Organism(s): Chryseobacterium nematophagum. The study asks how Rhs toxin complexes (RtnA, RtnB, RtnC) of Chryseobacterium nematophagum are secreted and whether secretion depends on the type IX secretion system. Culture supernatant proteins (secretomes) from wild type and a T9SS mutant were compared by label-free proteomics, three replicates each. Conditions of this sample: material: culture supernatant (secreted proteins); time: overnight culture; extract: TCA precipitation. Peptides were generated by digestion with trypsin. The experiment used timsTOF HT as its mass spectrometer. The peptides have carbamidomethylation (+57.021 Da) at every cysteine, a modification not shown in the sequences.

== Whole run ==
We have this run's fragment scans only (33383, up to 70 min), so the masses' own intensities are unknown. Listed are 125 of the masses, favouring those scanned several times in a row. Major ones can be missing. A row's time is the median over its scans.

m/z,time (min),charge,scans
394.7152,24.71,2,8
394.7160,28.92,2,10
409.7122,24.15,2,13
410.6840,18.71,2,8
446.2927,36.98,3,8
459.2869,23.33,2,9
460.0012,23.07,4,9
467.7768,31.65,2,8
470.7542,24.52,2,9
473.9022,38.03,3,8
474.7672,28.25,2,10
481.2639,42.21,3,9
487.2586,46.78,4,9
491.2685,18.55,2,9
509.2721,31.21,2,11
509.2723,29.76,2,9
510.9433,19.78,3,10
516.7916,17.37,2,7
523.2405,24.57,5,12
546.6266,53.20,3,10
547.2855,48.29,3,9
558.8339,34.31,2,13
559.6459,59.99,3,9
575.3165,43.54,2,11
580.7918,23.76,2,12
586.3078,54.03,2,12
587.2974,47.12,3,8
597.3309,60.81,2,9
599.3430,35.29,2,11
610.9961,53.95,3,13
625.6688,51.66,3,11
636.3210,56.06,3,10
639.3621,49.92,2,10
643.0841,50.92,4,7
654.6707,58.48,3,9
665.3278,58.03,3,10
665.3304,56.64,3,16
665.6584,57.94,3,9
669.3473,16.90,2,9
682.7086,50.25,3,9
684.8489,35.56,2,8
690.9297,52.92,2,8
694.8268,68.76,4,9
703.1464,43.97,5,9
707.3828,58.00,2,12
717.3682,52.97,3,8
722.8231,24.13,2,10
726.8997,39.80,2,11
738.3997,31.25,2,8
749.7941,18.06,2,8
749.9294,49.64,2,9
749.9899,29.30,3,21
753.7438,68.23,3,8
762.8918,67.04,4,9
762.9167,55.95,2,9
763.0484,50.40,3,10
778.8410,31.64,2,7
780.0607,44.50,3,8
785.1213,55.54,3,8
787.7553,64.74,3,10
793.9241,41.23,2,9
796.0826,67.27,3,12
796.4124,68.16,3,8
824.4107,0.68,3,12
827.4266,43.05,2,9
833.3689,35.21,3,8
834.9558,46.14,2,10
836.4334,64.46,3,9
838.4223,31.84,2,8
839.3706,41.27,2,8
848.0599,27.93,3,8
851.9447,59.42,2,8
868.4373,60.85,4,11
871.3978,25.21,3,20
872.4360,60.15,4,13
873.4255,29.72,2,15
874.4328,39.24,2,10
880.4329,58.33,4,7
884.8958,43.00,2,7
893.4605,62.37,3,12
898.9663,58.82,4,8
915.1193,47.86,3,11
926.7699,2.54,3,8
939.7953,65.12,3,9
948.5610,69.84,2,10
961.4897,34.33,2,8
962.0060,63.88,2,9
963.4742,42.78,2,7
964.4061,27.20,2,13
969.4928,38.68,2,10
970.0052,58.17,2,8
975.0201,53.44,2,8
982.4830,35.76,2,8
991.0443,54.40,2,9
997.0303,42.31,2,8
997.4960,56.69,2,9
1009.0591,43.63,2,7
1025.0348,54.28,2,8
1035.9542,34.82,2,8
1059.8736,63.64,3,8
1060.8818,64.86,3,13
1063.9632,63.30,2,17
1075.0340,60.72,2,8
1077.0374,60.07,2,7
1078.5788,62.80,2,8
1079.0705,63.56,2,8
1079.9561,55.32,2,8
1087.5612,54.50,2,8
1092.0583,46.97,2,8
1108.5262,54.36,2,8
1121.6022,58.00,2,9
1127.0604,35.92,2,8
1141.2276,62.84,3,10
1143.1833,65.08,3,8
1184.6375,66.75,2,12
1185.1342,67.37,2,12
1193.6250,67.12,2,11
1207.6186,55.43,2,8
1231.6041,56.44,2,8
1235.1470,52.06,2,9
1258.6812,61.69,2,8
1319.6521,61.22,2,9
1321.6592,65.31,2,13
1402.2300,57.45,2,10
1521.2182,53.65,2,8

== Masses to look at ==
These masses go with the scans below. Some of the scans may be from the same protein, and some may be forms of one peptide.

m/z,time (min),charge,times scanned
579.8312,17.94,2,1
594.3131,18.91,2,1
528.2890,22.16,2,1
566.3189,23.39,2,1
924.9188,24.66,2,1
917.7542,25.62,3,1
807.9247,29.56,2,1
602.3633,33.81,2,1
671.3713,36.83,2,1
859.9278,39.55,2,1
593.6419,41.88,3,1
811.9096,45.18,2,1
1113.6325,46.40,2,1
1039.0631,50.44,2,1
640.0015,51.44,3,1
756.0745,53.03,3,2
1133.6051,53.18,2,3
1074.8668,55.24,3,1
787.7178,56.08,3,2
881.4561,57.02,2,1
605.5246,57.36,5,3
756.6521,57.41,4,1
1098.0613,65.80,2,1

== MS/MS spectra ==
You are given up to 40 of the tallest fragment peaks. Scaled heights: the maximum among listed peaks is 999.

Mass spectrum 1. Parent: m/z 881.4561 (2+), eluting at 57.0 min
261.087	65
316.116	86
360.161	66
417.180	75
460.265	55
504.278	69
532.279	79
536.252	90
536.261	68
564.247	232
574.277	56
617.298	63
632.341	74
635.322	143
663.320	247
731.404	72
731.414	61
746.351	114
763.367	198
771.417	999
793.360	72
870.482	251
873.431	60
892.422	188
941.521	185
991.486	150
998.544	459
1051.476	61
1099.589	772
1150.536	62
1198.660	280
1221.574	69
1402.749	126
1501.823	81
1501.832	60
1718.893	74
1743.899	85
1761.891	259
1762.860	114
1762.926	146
First choice: MEVGFVTGAVPVDWVR
Reliability: 99%
Other contenders: none in contention
Protein: Phosphoribosylformylglycinamidine synthase (D1632_12975, A0A3M7L7D6)
Identified fragments:
  261.087 b2
  360.161 b3
  417.180 b4
  460.265 y3
  536.252 a5
  564.247 b5
  635.322 a6
  663.320 b6
  746.351 b7-H2O
  771.417 y6
  870.482 y7
  892.422 b9
  941.521 y8
  991.486 b10
  998.544 y9
  1099.589 y10
  1198.660 y11
  1402.749 y13
  1501.823 y14
  1761.891 prec

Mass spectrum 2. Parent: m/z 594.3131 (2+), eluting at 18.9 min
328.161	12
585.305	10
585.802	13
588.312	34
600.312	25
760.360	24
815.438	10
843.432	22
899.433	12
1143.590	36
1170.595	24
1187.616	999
First choice: REGEKAAAEAR
Reliability: 60%
Other contenders: none in contention
Protein: Peptidase M56 domain-containing protein (D1632_12235, A0A3M7LAA0), if the peptide is right
Identified fragments:
  585.305 prec-H2O^2
  585.802 prec-NH3^2
  588.312 y6
  600.312 b5
  1187.616 prec

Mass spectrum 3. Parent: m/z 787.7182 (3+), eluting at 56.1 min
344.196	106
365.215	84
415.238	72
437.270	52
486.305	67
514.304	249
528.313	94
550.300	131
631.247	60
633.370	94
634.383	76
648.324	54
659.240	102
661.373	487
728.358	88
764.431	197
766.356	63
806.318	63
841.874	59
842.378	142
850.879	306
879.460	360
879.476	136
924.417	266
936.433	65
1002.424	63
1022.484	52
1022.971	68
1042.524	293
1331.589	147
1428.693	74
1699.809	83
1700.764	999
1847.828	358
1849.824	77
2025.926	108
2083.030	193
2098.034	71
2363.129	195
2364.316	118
First choice: VFAPVFPGTNCEYDTLNAFAK
Reliability: 99%
Other contenders: none in contention
Protein: Phosphoribosylformylglycinamidine synthase (D1632_12975, A0A3M7L7D6)
Identified fragments:
  344.196 int. PVF
  365.215 y3
  415.238 b4
  514.304 b5
  550.300 y5
  661.373 b6
  764.431 y7
  841.874 y15-H2O^2
  842.378 y15-NH3^2
  850.879 y15^2
  879.460 y8
  924.417 y16^2
  1022.484 y18^2
  1042.524 y9
  1331.589 y11
  1700.764 y15
  1847.828 y16
  2025.926 y18-H2O

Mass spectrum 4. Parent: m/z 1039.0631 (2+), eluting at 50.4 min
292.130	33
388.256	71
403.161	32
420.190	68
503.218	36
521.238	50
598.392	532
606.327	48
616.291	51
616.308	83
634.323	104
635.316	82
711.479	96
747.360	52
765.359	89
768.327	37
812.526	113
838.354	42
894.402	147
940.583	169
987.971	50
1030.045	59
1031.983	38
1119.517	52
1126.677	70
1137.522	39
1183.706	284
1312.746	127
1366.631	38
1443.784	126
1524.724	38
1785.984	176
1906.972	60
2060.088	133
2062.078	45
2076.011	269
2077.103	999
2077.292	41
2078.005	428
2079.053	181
First choice: YQQTLMEGSVQTLPIIGAK
Reliability: 99%
Other contenders: none in contention
Protein: Phosphoribosylformylglycinamidine synthase (D1632_12975, A0A3M7L7D6)
Identified fragments:
  292.130 b2
  388.256 y4
  403.161 b3-NH3
  420.190 b3
  503.218 b4-H2O
  521.238 b4
  598.392 y6
  606.327 a5
  616.308 b5-H2O
  634.323 b5
  711.479 y7
  747.360 b6-H2O
  765.359 b6
  812.526 y8
  894.402 b7
  940.583 y9
  1030.045 prec-H2O^2
  1119.517 b10-H2O
  1126.677 y11
  1137.522 b10
  1183.706 y12
  1312.746 y13
  1366.631 b12
  1443.784 y14
  1785.984 y17
  2077.103 prec

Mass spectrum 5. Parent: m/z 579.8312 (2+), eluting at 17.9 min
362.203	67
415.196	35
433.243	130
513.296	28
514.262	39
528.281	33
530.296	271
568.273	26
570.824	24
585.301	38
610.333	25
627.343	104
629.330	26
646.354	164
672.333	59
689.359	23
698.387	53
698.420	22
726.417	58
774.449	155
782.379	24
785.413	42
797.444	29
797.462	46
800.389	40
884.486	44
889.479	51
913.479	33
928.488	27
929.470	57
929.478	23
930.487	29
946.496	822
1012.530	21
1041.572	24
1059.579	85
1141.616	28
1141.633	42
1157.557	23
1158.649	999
First choice: VLGDKNVASQK
Reliability: 99%
Other contenders: none in contention
Protein: Phosphoribosylformylglycinamidine synthase (D1632_12975, A0A3M7L7D6)
Identified fragments:
  362.203 y3
  415.196 int. GDKN
  433.243 y4
  513.296 b5
  530.296 y10^2
  570.824 prec-H2O^2
  627.343 b6
  629.330 y6-NH3
  646.354 y6
  698.420 a7
  726.417 b7
  774.449 y7
  797.444 b8
  884.486 b9
  889.479 y8
  928.488 y9-H2O
  929.470 y9-NH3
  946.496 y9
  1012.530 b10
  1041.572 y10-H2O
  1059.579 y10
  1158.649 prec

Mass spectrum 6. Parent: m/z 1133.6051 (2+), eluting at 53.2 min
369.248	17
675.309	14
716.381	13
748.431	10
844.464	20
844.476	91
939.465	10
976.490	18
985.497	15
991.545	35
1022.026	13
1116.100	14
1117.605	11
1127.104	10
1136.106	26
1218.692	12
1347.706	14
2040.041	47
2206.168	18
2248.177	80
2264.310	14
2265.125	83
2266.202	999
First choice: LLAANTSTFENLFPTIEKEK
Reliability: 90%
Other contenders: none in contention
Protein: Phosphoribosylformylglycinamidine synthase (D1632_12975, A0A3M7L7D6)
Identified fragments:
  369.248 b4
  844.476 y7
  976.490 y17-NH3^2
  991.545 y8
  1218.692 y10
  1347.706 y11
  2040.041 y18
  2266.202 prec

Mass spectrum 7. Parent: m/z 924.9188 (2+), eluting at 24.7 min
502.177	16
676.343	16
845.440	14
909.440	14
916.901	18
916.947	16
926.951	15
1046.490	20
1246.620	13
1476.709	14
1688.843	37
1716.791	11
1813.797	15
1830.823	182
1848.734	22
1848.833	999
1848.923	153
First choice: EQDETSIHTMSSEVQK
Reliability: 90%
Other contenders: none in contention
Protein: Phosphoribosylformylglycinamidine synthase (D1632_12975, A0A3M7L7D6)
Identified fragments:
  502.177 b4
  909.440 y8
  1046.490 y9
  1246.620 y11
  1476.709 y13
  1848.833 prec

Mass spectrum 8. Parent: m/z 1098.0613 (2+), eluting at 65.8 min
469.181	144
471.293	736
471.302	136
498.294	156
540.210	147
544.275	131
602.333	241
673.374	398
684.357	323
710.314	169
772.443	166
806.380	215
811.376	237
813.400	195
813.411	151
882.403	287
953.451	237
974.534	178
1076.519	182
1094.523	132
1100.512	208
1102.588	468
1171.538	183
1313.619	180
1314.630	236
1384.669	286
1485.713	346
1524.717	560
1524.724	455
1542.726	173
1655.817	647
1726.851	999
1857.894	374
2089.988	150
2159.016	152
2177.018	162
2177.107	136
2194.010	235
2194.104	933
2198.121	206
First choice: GLLEMFDSSIGATTVAMPLGGK
Reliability: 90%
Other contenders: none in contention
Protein: Phosphoribosylformylglycinamidine synthase (D1632_12975, A0A3M7L7D6)
Identified fragments:
  471.293 y5
  544.275 b5
  602.333 y6
  673.374 y7
  772.443 y8
  806.380 b7
  974.534 y10
  1102.588 y12

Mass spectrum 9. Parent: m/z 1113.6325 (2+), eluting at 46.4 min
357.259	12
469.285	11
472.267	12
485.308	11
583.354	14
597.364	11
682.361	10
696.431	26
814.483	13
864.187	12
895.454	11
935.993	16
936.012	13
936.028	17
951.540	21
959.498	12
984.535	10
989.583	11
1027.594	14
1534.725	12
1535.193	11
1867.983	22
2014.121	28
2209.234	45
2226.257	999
First choice: IVLEQLSELHIHSIEQPIK
Reliability: 90%
Other contenders: none in contention
Protein: O-succinylbenzoate synthase (D1632_07535, A0A3M7L9L6)
Identified fragments:
  357.259 y3
  485.308 y4
  583.354 b5
  696.431 b6
  814.483 y7
  951.540 y8
  2014.121 y17

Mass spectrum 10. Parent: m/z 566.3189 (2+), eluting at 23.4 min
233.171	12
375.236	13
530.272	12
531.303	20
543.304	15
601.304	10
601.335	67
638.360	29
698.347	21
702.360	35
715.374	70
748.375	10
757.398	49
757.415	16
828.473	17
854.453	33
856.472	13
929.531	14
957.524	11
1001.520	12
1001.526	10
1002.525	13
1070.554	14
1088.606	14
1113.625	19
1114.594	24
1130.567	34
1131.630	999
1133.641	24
First choice: LFRNPEVTR
Reliability: 99%
Other contenders: none in contention
Protein: Phosphoribosylformylglycinamidine synthase (D1632_12975, A0A3M7L7D6)
Identified fragments:
  375.236 y3
  531.303 b4
  601.335 y5
  698.347 y6-NH3
  715.374 y6
  757.398 b6
  828.473 a7
  854.453 y7-NH3
  856.472 b7
  957.524 b8
  1001.520 y8-NH3
  1002.525 y8-NH3 isotope
  1131.630 prec

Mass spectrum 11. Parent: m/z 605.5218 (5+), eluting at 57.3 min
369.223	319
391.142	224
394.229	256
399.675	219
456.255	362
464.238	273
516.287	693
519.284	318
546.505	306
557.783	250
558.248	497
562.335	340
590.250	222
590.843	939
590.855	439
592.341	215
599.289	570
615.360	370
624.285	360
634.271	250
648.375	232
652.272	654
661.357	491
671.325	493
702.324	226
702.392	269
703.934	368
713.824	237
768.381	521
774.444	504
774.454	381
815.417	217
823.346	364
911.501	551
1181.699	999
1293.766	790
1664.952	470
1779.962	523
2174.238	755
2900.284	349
First choice: LCYNTPTPIALDEELIGVIHLDDKKR
Reliability: 90%
Other contenders: none in contention
Protein: O-succinylbenzoate synthase (D1632_07535, A0A3M7L9L6)
Identified fragments:
  394.229 y10^3
  456.255 y7^2
  562.335 y9^2
  590.843 y10^2
  624.285 a5
  634.271 b5-H2O
  652.272 b5
  661.357 y5
  703.934 y12^2
  774.444 y6
  911.501 y7
  1293.766 y11
  1664.952 y14
  1779.962 y15
  2174.238 y19

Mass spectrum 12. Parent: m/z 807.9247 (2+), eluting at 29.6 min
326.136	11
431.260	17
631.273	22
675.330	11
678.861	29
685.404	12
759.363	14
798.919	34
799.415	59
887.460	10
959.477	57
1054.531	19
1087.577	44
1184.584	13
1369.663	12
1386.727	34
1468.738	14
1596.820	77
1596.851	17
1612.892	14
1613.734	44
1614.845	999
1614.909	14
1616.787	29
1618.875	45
First choice: EVDALKGNLEDANVK
Reliability: 99%
Other contenders: none in contention
Protein: beta-lactamase (bla, A0A3M7TJM4)
Identified fragments:
  326.136 b3-H2O
  431.260 y4
  675.330 y6
  798.919 prec-H2O^2
  799.415 prec-NH3^2
  959.477 y9
  1087.577 y10
  1184.584 b11
  1369.663 b13
  1386.727 y13
  1468.738 b14
  1614.845 prec

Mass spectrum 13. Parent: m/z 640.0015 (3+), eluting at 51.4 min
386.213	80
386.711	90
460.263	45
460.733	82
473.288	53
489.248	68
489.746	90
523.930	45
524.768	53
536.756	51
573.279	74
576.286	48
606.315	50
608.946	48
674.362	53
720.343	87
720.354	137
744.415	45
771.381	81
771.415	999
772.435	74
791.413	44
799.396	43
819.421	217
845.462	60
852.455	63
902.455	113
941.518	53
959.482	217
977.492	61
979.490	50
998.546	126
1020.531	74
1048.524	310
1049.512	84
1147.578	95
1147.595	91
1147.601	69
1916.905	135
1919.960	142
Compared with scan 1, the neutral mass is about 156.09 Da heavier. The peaks in common include that scan's y3, y6, y8 and y9. Shifted by that mass: scan 1's b4 to 573.279 (b5 here), b6 to 819.421 (b7 here), b9 to 1048.524 (b10 here), b10 to 1147.595 (b11 here).
First choice: RMEVGFVTGAVPVDWVR
Reliability: 90%
Other contenders: none in contention
Protein: Phosphoribosylformylglycinamidine synthase (D1632_12975, A0A3M7L7D6)
Identified fragments:
  386.213 y6^2
  460.263 y3
  460.733 b8^2
  489.248 b9^2
  524.768 b10^2
  573.279 b5
  674.362 y5
  720.354 b6
  771.415 y6
  819.421 b7
  902.455 b8-H2O
  941.518 y8
  959.482 b9-H2O
  977.492 b9
  998.546 y9
  1020.531 a10
  1048.524 b10
  1147.595 b11

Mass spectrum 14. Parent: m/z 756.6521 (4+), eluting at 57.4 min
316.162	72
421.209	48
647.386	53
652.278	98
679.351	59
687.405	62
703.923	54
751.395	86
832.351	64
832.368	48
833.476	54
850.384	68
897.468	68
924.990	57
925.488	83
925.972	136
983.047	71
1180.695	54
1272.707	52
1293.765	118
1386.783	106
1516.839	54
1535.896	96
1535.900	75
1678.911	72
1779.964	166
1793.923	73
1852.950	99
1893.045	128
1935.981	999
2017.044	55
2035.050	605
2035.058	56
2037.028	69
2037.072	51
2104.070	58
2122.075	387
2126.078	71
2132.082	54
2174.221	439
The same neutral mass as scan 11, in a different charge state and at about the same time. Shared peaks include that scan's b5, y11, y12^2, y15 and y19.
First choice: LCYNTPTPIALDEELIGVIHLDDKKR
Reliability: 90%
Other contenders: none in contention
Protein: O-succinylbenzoate synthase (D1632_07535, A0A3M7L9L6)
Identified fragments:
  647.386 y11^2
  652.278 b5
  703.923 y12^2
  832.368 b7-H2O
  850.384 b7
  1293.765 y11
  1535.896 y13
  1779.964 y15
  1893.045 y16
  2174.221 y19

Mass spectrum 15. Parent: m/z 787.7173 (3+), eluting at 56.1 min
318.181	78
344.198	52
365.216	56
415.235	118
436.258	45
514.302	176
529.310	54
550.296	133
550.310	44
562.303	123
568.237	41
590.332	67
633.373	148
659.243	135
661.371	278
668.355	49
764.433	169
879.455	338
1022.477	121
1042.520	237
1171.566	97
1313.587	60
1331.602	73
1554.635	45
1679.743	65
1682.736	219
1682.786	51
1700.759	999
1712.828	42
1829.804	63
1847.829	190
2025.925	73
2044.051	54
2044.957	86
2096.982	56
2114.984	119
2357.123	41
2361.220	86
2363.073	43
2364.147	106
Same precursor as scan 3 and at about the same time. Shared peaks include scan 3's y5, y7, y8, y9, y11, y15, y16 and y18^2.
First choice: VFAPVFPGTNCEYDTLNAFAK
Reliability: 99%
Other contenders: none in contention
Protein: Phosphoribosylformylglycinamidine synthase (D1632_12975, A0A3M7L7D6)
Identified fragments:
  318.181 b3
  344.198 int. PVF
  365.216 y3
  415.235 b4
  436.258 y4
  514.302 b5
  550.296 y5
  633.373 a6
  659.243 int. PGTNCE
  661.371 b6
  764.433 y7
  879.455 y8
  1022.477 y18^2
  1042.520 y9
  1171.566 y10
  1313.587 y11-H2O
  1331.602 y11
  1682.736 y15-H2O
  1700.759 y15
  1829.804 y16-H2O
  1847.829 y16
  2025.925 y18-H2O
  2096.982 y19-H2O
  2114.984 y19

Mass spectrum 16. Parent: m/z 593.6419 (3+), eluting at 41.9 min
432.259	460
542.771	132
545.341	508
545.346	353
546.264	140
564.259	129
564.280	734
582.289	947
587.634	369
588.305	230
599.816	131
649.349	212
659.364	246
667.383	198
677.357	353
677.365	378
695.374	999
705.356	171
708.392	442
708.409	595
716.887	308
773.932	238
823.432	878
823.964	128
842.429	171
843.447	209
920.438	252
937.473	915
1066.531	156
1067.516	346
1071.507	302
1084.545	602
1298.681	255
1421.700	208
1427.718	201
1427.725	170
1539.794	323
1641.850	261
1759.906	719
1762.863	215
First choice: HTLETIFNDYIEKR
Reliability: 99%
Other contenders: none in contention
Protein: Phosphoribosylformylglycinamidine synthase (D1632_12975, A0A3M7L7D6)
Identified fragments:
  432.259 y3
  542.771 y8^2
  545.341 y4
  564.280 b5-H2O
  582.289 b5
  587.634 prec-H2O^3
  667.383 a6
  677.365 b6-H2O
  695.374 b6
  705.356 y11-H2O^2
  708.409 y5
  823.432 y6
  920.438 y7-NH3
  937.473 y7
  1066.531 y8-H2O
  1067.516 y8-NH3
  1071.507 b9
  1084.545 y8
  1298.681 y10
  1427.718 y11
  1641.850 y13

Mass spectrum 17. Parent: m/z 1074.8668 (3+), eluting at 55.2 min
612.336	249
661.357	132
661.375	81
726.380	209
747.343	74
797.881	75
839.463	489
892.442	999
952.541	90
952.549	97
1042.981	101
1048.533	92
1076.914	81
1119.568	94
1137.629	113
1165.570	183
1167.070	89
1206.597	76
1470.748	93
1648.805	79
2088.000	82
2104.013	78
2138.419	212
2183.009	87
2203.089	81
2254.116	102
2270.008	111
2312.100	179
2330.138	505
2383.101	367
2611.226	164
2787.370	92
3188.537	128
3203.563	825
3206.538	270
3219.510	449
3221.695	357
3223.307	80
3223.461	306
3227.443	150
First choice: unknown
Several fragments fit a peptide of similar m/z: IEQQINILNADFAGTNSDASNIPSEFDAVK, charge 3, m/z 1074.53; its peaks: b5 612.336, b6 726.380, b7 839.463, y8 892.442, b8 952.549, y10 1119.568, b10 1137.629, y11 1206.597, y22 2270.008, b22 2330.138, y23 2383.101

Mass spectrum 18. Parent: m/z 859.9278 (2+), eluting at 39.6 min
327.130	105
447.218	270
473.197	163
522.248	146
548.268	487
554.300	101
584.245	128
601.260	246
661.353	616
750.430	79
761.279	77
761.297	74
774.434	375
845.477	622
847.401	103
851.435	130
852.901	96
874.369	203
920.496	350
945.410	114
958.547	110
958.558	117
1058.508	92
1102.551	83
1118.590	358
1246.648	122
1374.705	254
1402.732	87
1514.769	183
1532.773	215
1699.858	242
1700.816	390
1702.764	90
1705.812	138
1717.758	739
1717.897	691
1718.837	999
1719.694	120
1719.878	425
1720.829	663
First choice: ADSAQQCIALLTGNEK
Reliability: 99%
Other contenders: none in contention
Protein: Phosphoribosylformylglycinamidine synthase (D1632_12975, A0A3M7L7D6)
Identified fragments:
  327.130 b4-H2O
  447.218 y4
  473.197 b5
  548.268 y5
  601.260 b6
  661.353 y6
  761.279 b7
  774.434 y7
  845.477 y8
  874.369 b8
  945.410 b9
  958.558 y9
  1118.590 y10
  1246.648 y11
  1374.705 y12
  1514.769 y14-H2O
  1532.773 y14
  1718.837 prec

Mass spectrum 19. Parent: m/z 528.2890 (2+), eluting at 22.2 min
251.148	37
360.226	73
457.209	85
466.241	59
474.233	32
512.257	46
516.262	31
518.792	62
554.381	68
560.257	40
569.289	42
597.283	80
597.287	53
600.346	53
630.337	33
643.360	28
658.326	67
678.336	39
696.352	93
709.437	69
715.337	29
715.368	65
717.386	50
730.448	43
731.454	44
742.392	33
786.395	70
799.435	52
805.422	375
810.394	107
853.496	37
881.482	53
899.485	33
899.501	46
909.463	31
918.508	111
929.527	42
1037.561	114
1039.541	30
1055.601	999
First choice: HISQMVNVK
Reliability: 99%
Other contenders: none in contention
Protein: Phosphoribosylformylglycinamidine synthase (D1632_12975, A0A3M7L7D6)
Identified fragments:
  251.148 b2
  360.226 y3
  466.241 b4
  569.289 a5
  597.283 b5
  678.336 b6-H2O
  696.352 b6
  805.422 y7
  810.394 b7
  909.463 b8
  918.508 y8

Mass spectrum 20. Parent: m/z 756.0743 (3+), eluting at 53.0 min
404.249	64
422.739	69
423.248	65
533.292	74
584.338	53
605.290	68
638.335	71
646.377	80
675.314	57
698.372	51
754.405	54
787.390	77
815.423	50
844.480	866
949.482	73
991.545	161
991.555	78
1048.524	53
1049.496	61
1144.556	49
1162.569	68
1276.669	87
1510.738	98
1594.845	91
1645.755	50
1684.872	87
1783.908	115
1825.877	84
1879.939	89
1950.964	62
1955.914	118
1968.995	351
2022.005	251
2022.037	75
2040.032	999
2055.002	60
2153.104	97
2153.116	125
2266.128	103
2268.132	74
Same neutral mass as scan 6, in a different charge state and at about the same time. Recurring here: scan 6's y7, y8 and y18.
First choice: LLAANTSTFENLFPTIEKEK
Reliability: 99%
Other contenders: none in contention
Protein: Phosphoribosylformylglycinamidine synthase (D1632_12975, A0A3M7L7D6)
Identified fragments:
  404.249 y3
  422.739 y7^2
  533.292 y4
  584.338 b6
  646.377 y5
  698.372 int. PTIEKE
  754.405 b8-H2O
  844.480 y7
  949.482 y16^2
  991.545 y8
  1048.524 b10
  1144.556 b11-H2O
  1162.569 b11
  1783.908 y15
  1879.939 y16-H2O
  1950.964 y17-H2O
  1968.995 y17
  2022.005 y18-H2O
  2040.032 y18
  2153.116 y19

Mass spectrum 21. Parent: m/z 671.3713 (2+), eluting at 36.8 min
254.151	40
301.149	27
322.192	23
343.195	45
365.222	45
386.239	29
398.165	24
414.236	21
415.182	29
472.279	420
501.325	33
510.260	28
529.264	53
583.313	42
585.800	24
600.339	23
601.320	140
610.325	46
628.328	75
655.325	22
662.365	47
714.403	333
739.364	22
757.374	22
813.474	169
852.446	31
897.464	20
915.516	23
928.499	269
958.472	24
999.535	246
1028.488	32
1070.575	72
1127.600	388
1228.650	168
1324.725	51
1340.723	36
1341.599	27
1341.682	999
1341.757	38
First choice: LTGAADVLEPVEK
Reliability: 99%
Other contenders: none in contention
Protein: Phosphoribosylformylglycinamidine synthase (D1632_12975, A0A3M7L7D6)
Identified fragments:
  254.151 b3-H2O
  301.149 int. TGAA
  343.195 b4
  386.239 a5
  414.236 b5
  472.279 y4
  529.264 b6
  583.313 y5-H2O
  600.339 a7
  601.320 y5
  610.325 b7-H2O
  628.328 b7
  662.365 prec-H2O^2
  714.403 y6
  813.474 y7
  852.446 b9-H2O
  928.499 y8
  999.535 y9
  1070.575 y10
  1127.600 y11
  1228.650 y12

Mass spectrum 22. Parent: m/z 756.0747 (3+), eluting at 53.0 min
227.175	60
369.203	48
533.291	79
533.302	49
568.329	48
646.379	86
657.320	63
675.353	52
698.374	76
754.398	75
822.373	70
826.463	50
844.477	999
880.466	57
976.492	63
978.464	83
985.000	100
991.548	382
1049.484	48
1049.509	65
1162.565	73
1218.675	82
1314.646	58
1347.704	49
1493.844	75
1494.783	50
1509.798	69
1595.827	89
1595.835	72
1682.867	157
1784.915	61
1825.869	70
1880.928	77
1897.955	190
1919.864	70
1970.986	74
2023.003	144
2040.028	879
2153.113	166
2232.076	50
The same precursor as scan 20 and at about the same time. The peaks in common include that scan's b11, y4, y5, y7, y8, y18 and y19.
First choice: LLAANTSTFENLFPTIEKEK
Reliability: 99%
Other contenders: none in contention
Protein: Phosphoribosylformylglycinamidine synthase (D1632_12975, A0A3M7L7D6)
Identified fragments:
  227.175 b2
  533.291 y4
  646.379 y5
  698.374 int. PTIEKE
  826.463 y7-H2O
  844.477 y7
  976.492 y17-NH3^2
  985.000 y17^2
  991.548 y8
  1162.565 b11
  1218.675 y10
  1347.704 y11
  1494.783 y12
  1595.835 y13
  1682.867 y14
  1880.928 y16-NH3
  1897.955 y16
  2023.003 y18-NH3
  2040.028 y18
  2153.113 y19

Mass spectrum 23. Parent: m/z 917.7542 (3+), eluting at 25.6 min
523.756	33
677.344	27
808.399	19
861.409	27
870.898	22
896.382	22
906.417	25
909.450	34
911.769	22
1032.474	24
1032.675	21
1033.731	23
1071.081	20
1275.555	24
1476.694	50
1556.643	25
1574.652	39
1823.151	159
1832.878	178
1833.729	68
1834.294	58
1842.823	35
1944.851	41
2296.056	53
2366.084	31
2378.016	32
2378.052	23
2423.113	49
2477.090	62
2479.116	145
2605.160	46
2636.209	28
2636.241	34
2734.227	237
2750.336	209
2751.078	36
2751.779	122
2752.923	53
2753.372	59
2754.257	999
First choice: DGVGGASGSSKEQDETSIHTMSSEVQK
Reliability: 90%
Other contenders: none in contention
Protein: Phosphoribosylformylglycinamidine synthase (D1632_12975, A0A3M7L7D6)
Identified fragments:
  523.756 y9^2
  677.344 y6
  808.399 y7
  909.450 y8
  911.769 prec-H2O^3
  1032.474 b12
  1275.555 b14
  1476.694 y13
  1574.652 b17-H2O
  1842.823 b19
  2366.084 y22
  2378.016 b24
  2423.113 y23
  2477.090 b25
  2605.160 b26
  2636.209 y26

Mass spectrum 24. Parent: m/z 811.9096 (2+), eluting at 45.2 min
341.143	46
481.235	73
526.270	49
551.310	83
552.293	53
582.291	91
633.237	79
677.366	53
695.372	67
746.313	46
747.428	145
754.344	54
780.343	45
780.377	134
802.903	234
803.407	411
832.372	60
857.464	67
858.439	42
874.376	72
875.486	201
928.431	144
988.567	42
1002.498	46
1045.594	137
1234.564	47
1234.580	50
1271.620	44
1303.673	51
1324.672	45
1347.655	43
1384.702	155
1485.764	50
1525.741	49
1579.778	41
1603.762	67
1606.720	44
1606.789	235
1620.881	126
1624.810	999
Compared with scan 16, this peptide measures about 156.10 Da lighter. The peaks in common include that scan's b5 and b6. Moved by the same mass: that scan's y8 to 928.431 (y7 here), y11 to 1271.620 (y10 here), y13 to 1485.764 (y12 here).
First choice: HTLETIFNDYIEK
Reliability: 99%
Other contenders: none in contention
Protein: Phosphoribosylformylglycinamidine synthase (D1632_12975, A0A3M7L7D6)
Identified fragments:
  481.235 b4
  552.293 y4
  582.291 b5
  677.366 b6-H2O
  695.372 b6
  802.903 prec-H2O^2
  803.407 prec-NH3^2
  928.431 y7
  1234.580 b10
  1271.620 y10
  1347.655 b11
  1384.702 y11
  1485.764 y12
Probably co-isolated: STEEEGIQSITDALK, charge 2, m/z 810.90; its peaks: b6 633.237, y7 747.428, b8 874.376, y8 875.486, y9 988.567, y10 1045.594, y12 1303.673

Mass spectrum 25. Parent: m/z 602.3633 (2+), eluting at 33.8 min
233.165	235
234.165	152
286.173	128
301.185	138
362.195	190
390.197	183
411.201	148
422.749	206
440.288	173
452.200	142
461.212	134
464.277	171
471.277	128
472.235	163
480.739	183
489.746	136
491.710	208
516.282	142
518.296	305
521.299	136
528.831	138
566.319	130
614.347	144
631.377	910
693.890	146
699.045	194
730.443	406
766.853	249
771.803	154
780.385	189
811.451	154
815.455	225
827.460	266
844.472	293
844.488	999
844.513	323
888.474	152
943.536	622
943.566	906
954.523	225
First choice: FIVNVLKNEK
Reliability: 99%
Other contenders: none in contention
Protein: Phosphoribosylformylglycinamidine synthase (D1632_12975, A0A3M7L7D6)
Identified fragments:
  233.165 a2
  390.197 y3
  422.749 y7^2
  518.296 y4
  528.831 y9^2
  614.347 y5-NH3
  631.377 y5
  730.443 y6
  827.460 y7-NH3
  844.488 y7
  943.566 y8

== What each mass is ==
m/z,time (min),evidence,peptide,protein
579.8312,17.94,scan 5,VLGDKNVASQK,Phosphoribosylformylglycinamidine synthase (A0A3M7L7D6)
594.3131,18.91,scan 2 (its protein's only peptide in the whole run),REGEKAAAEAR (uncertain),"Peptidase M56 domain-containing protein (A0A3M7LAA0), if the peptide is right (rests on one peptide)"
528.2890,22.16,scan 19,HISQMVNVK,Phosphoribosylformylglycinamidine synthase (A0A3M7L7D6)
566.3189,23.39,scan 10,LFRNPEVTR,Phosphoribosylformylglycinamidine synthase (A0A3M7L7D6)
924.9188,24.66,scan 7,EQDETSIHTMSSEVQK,Phosphoribosylformylglycinamidine synthase (A0A3M7L7D6)
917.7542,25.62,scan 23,DGVGGASGSSKEQDETSIHTMSSEVQK,Phosphoribosylformylglycinamidine synthase (A0A3M7L7D6)
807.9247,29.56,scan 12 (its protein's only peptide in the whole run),EVDALKGNLEDANVK,bla (rests on one peptide)
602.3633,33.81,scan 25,FIVNVLKNEK,Phosphoribosylformylglycinamidine synthase (A0A3M7L7D6)
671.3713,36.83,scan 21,LTGAADVLEPVEK,Phosphoribosylformylglycinamidine synthase (A0A3M7L7D6)
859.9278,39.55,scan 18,ADSAQQCIALLTGNEK,Phosphoribosylformylglycinamidine synthase (A0A3M7L7D6)
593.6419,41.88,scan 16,HTLETIFNDYIEKR,Phosphoribosylformylglycinamidine synthase (A0A3M7L7D6)
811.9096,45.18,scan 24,HTLETIFNDYIEK,Phosphoribosylformylglycinamidine synthase (A0A3M7L7D6)
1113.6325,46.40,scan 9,IVLEQLSELHIHSIEQPIK,O-succinylbenzoate synthase (A0A3M7L9L6)
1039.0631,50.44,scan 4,YQQTLMEGSVQTLPIIGAK,Phosphoribosylformylglycinamidine synthase (A0A3M7L7D6)
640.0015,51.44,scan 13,RMEVGFVTGAVPVDWVR,Phosphoribosylformylglycinamidine synthase (A0A3M7L7D6)
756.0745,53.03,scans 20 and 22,LLAANTSTFENLFPTIEKEK,Phosphoribosylformylglycinamidine synthase (A0A3M7L7D6)
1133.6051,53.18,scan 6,LLAANTSTFENLFPTIEKEK,Phosphoribosylformylglycinamidine synthase (A0A3M7L7D6)
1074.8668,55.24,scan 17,unassigned,-
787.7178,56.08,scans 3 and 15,VFAPVFPGTNCEYDTLNAFAK,Phosphoribosylformylglycinamidine synthase (A0A3M7L7D6)
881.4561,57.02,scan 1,MEVGFVTGAVPVDWVR,Phosphoribosylformylglycinamidine synthase (A0A3M7L7D6)
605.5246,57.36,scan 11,LCYNTPTPIALDEELIGVIHLDDKKR,O-succinylbenzoate synthase (A0A3M7L9L6)
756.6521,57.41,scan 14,LCYNTPTPIALDEELIGVIHLDDKKR,O-succinylbenzoate synthase (A0A3M7L9L6)
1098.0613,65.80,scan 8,GLLEMFDSSIGATTVAMPLGGK,Phosphoribosylformylglycinamidine synthase (A0A3M7L7D6)

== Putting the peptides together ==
- Scans 1, 3, 4, 5, 6, 7, 8, 10, 13, 15, 16, 18, 19, 20, 21, 22, 23, 24 and 25: 16 peptides of Phosphoribosylformylglycinamidine synthase (D1632_12975, A0A3M7L7D6). These scans cover residues 92-107, 238-251, 352-364, 409-425, 445-471, 483-491, 629-680, 924-943, 972-992, 1045-1054 and 1108-1116 of its 1231 residues.
- Scans 9, 11 and 14: 2 peptides of O-succinylbenzoate synthase (D1632_07535, A0A3M7L9L6). These scans cover residues 189-207 and 217-242 of its 334 residues.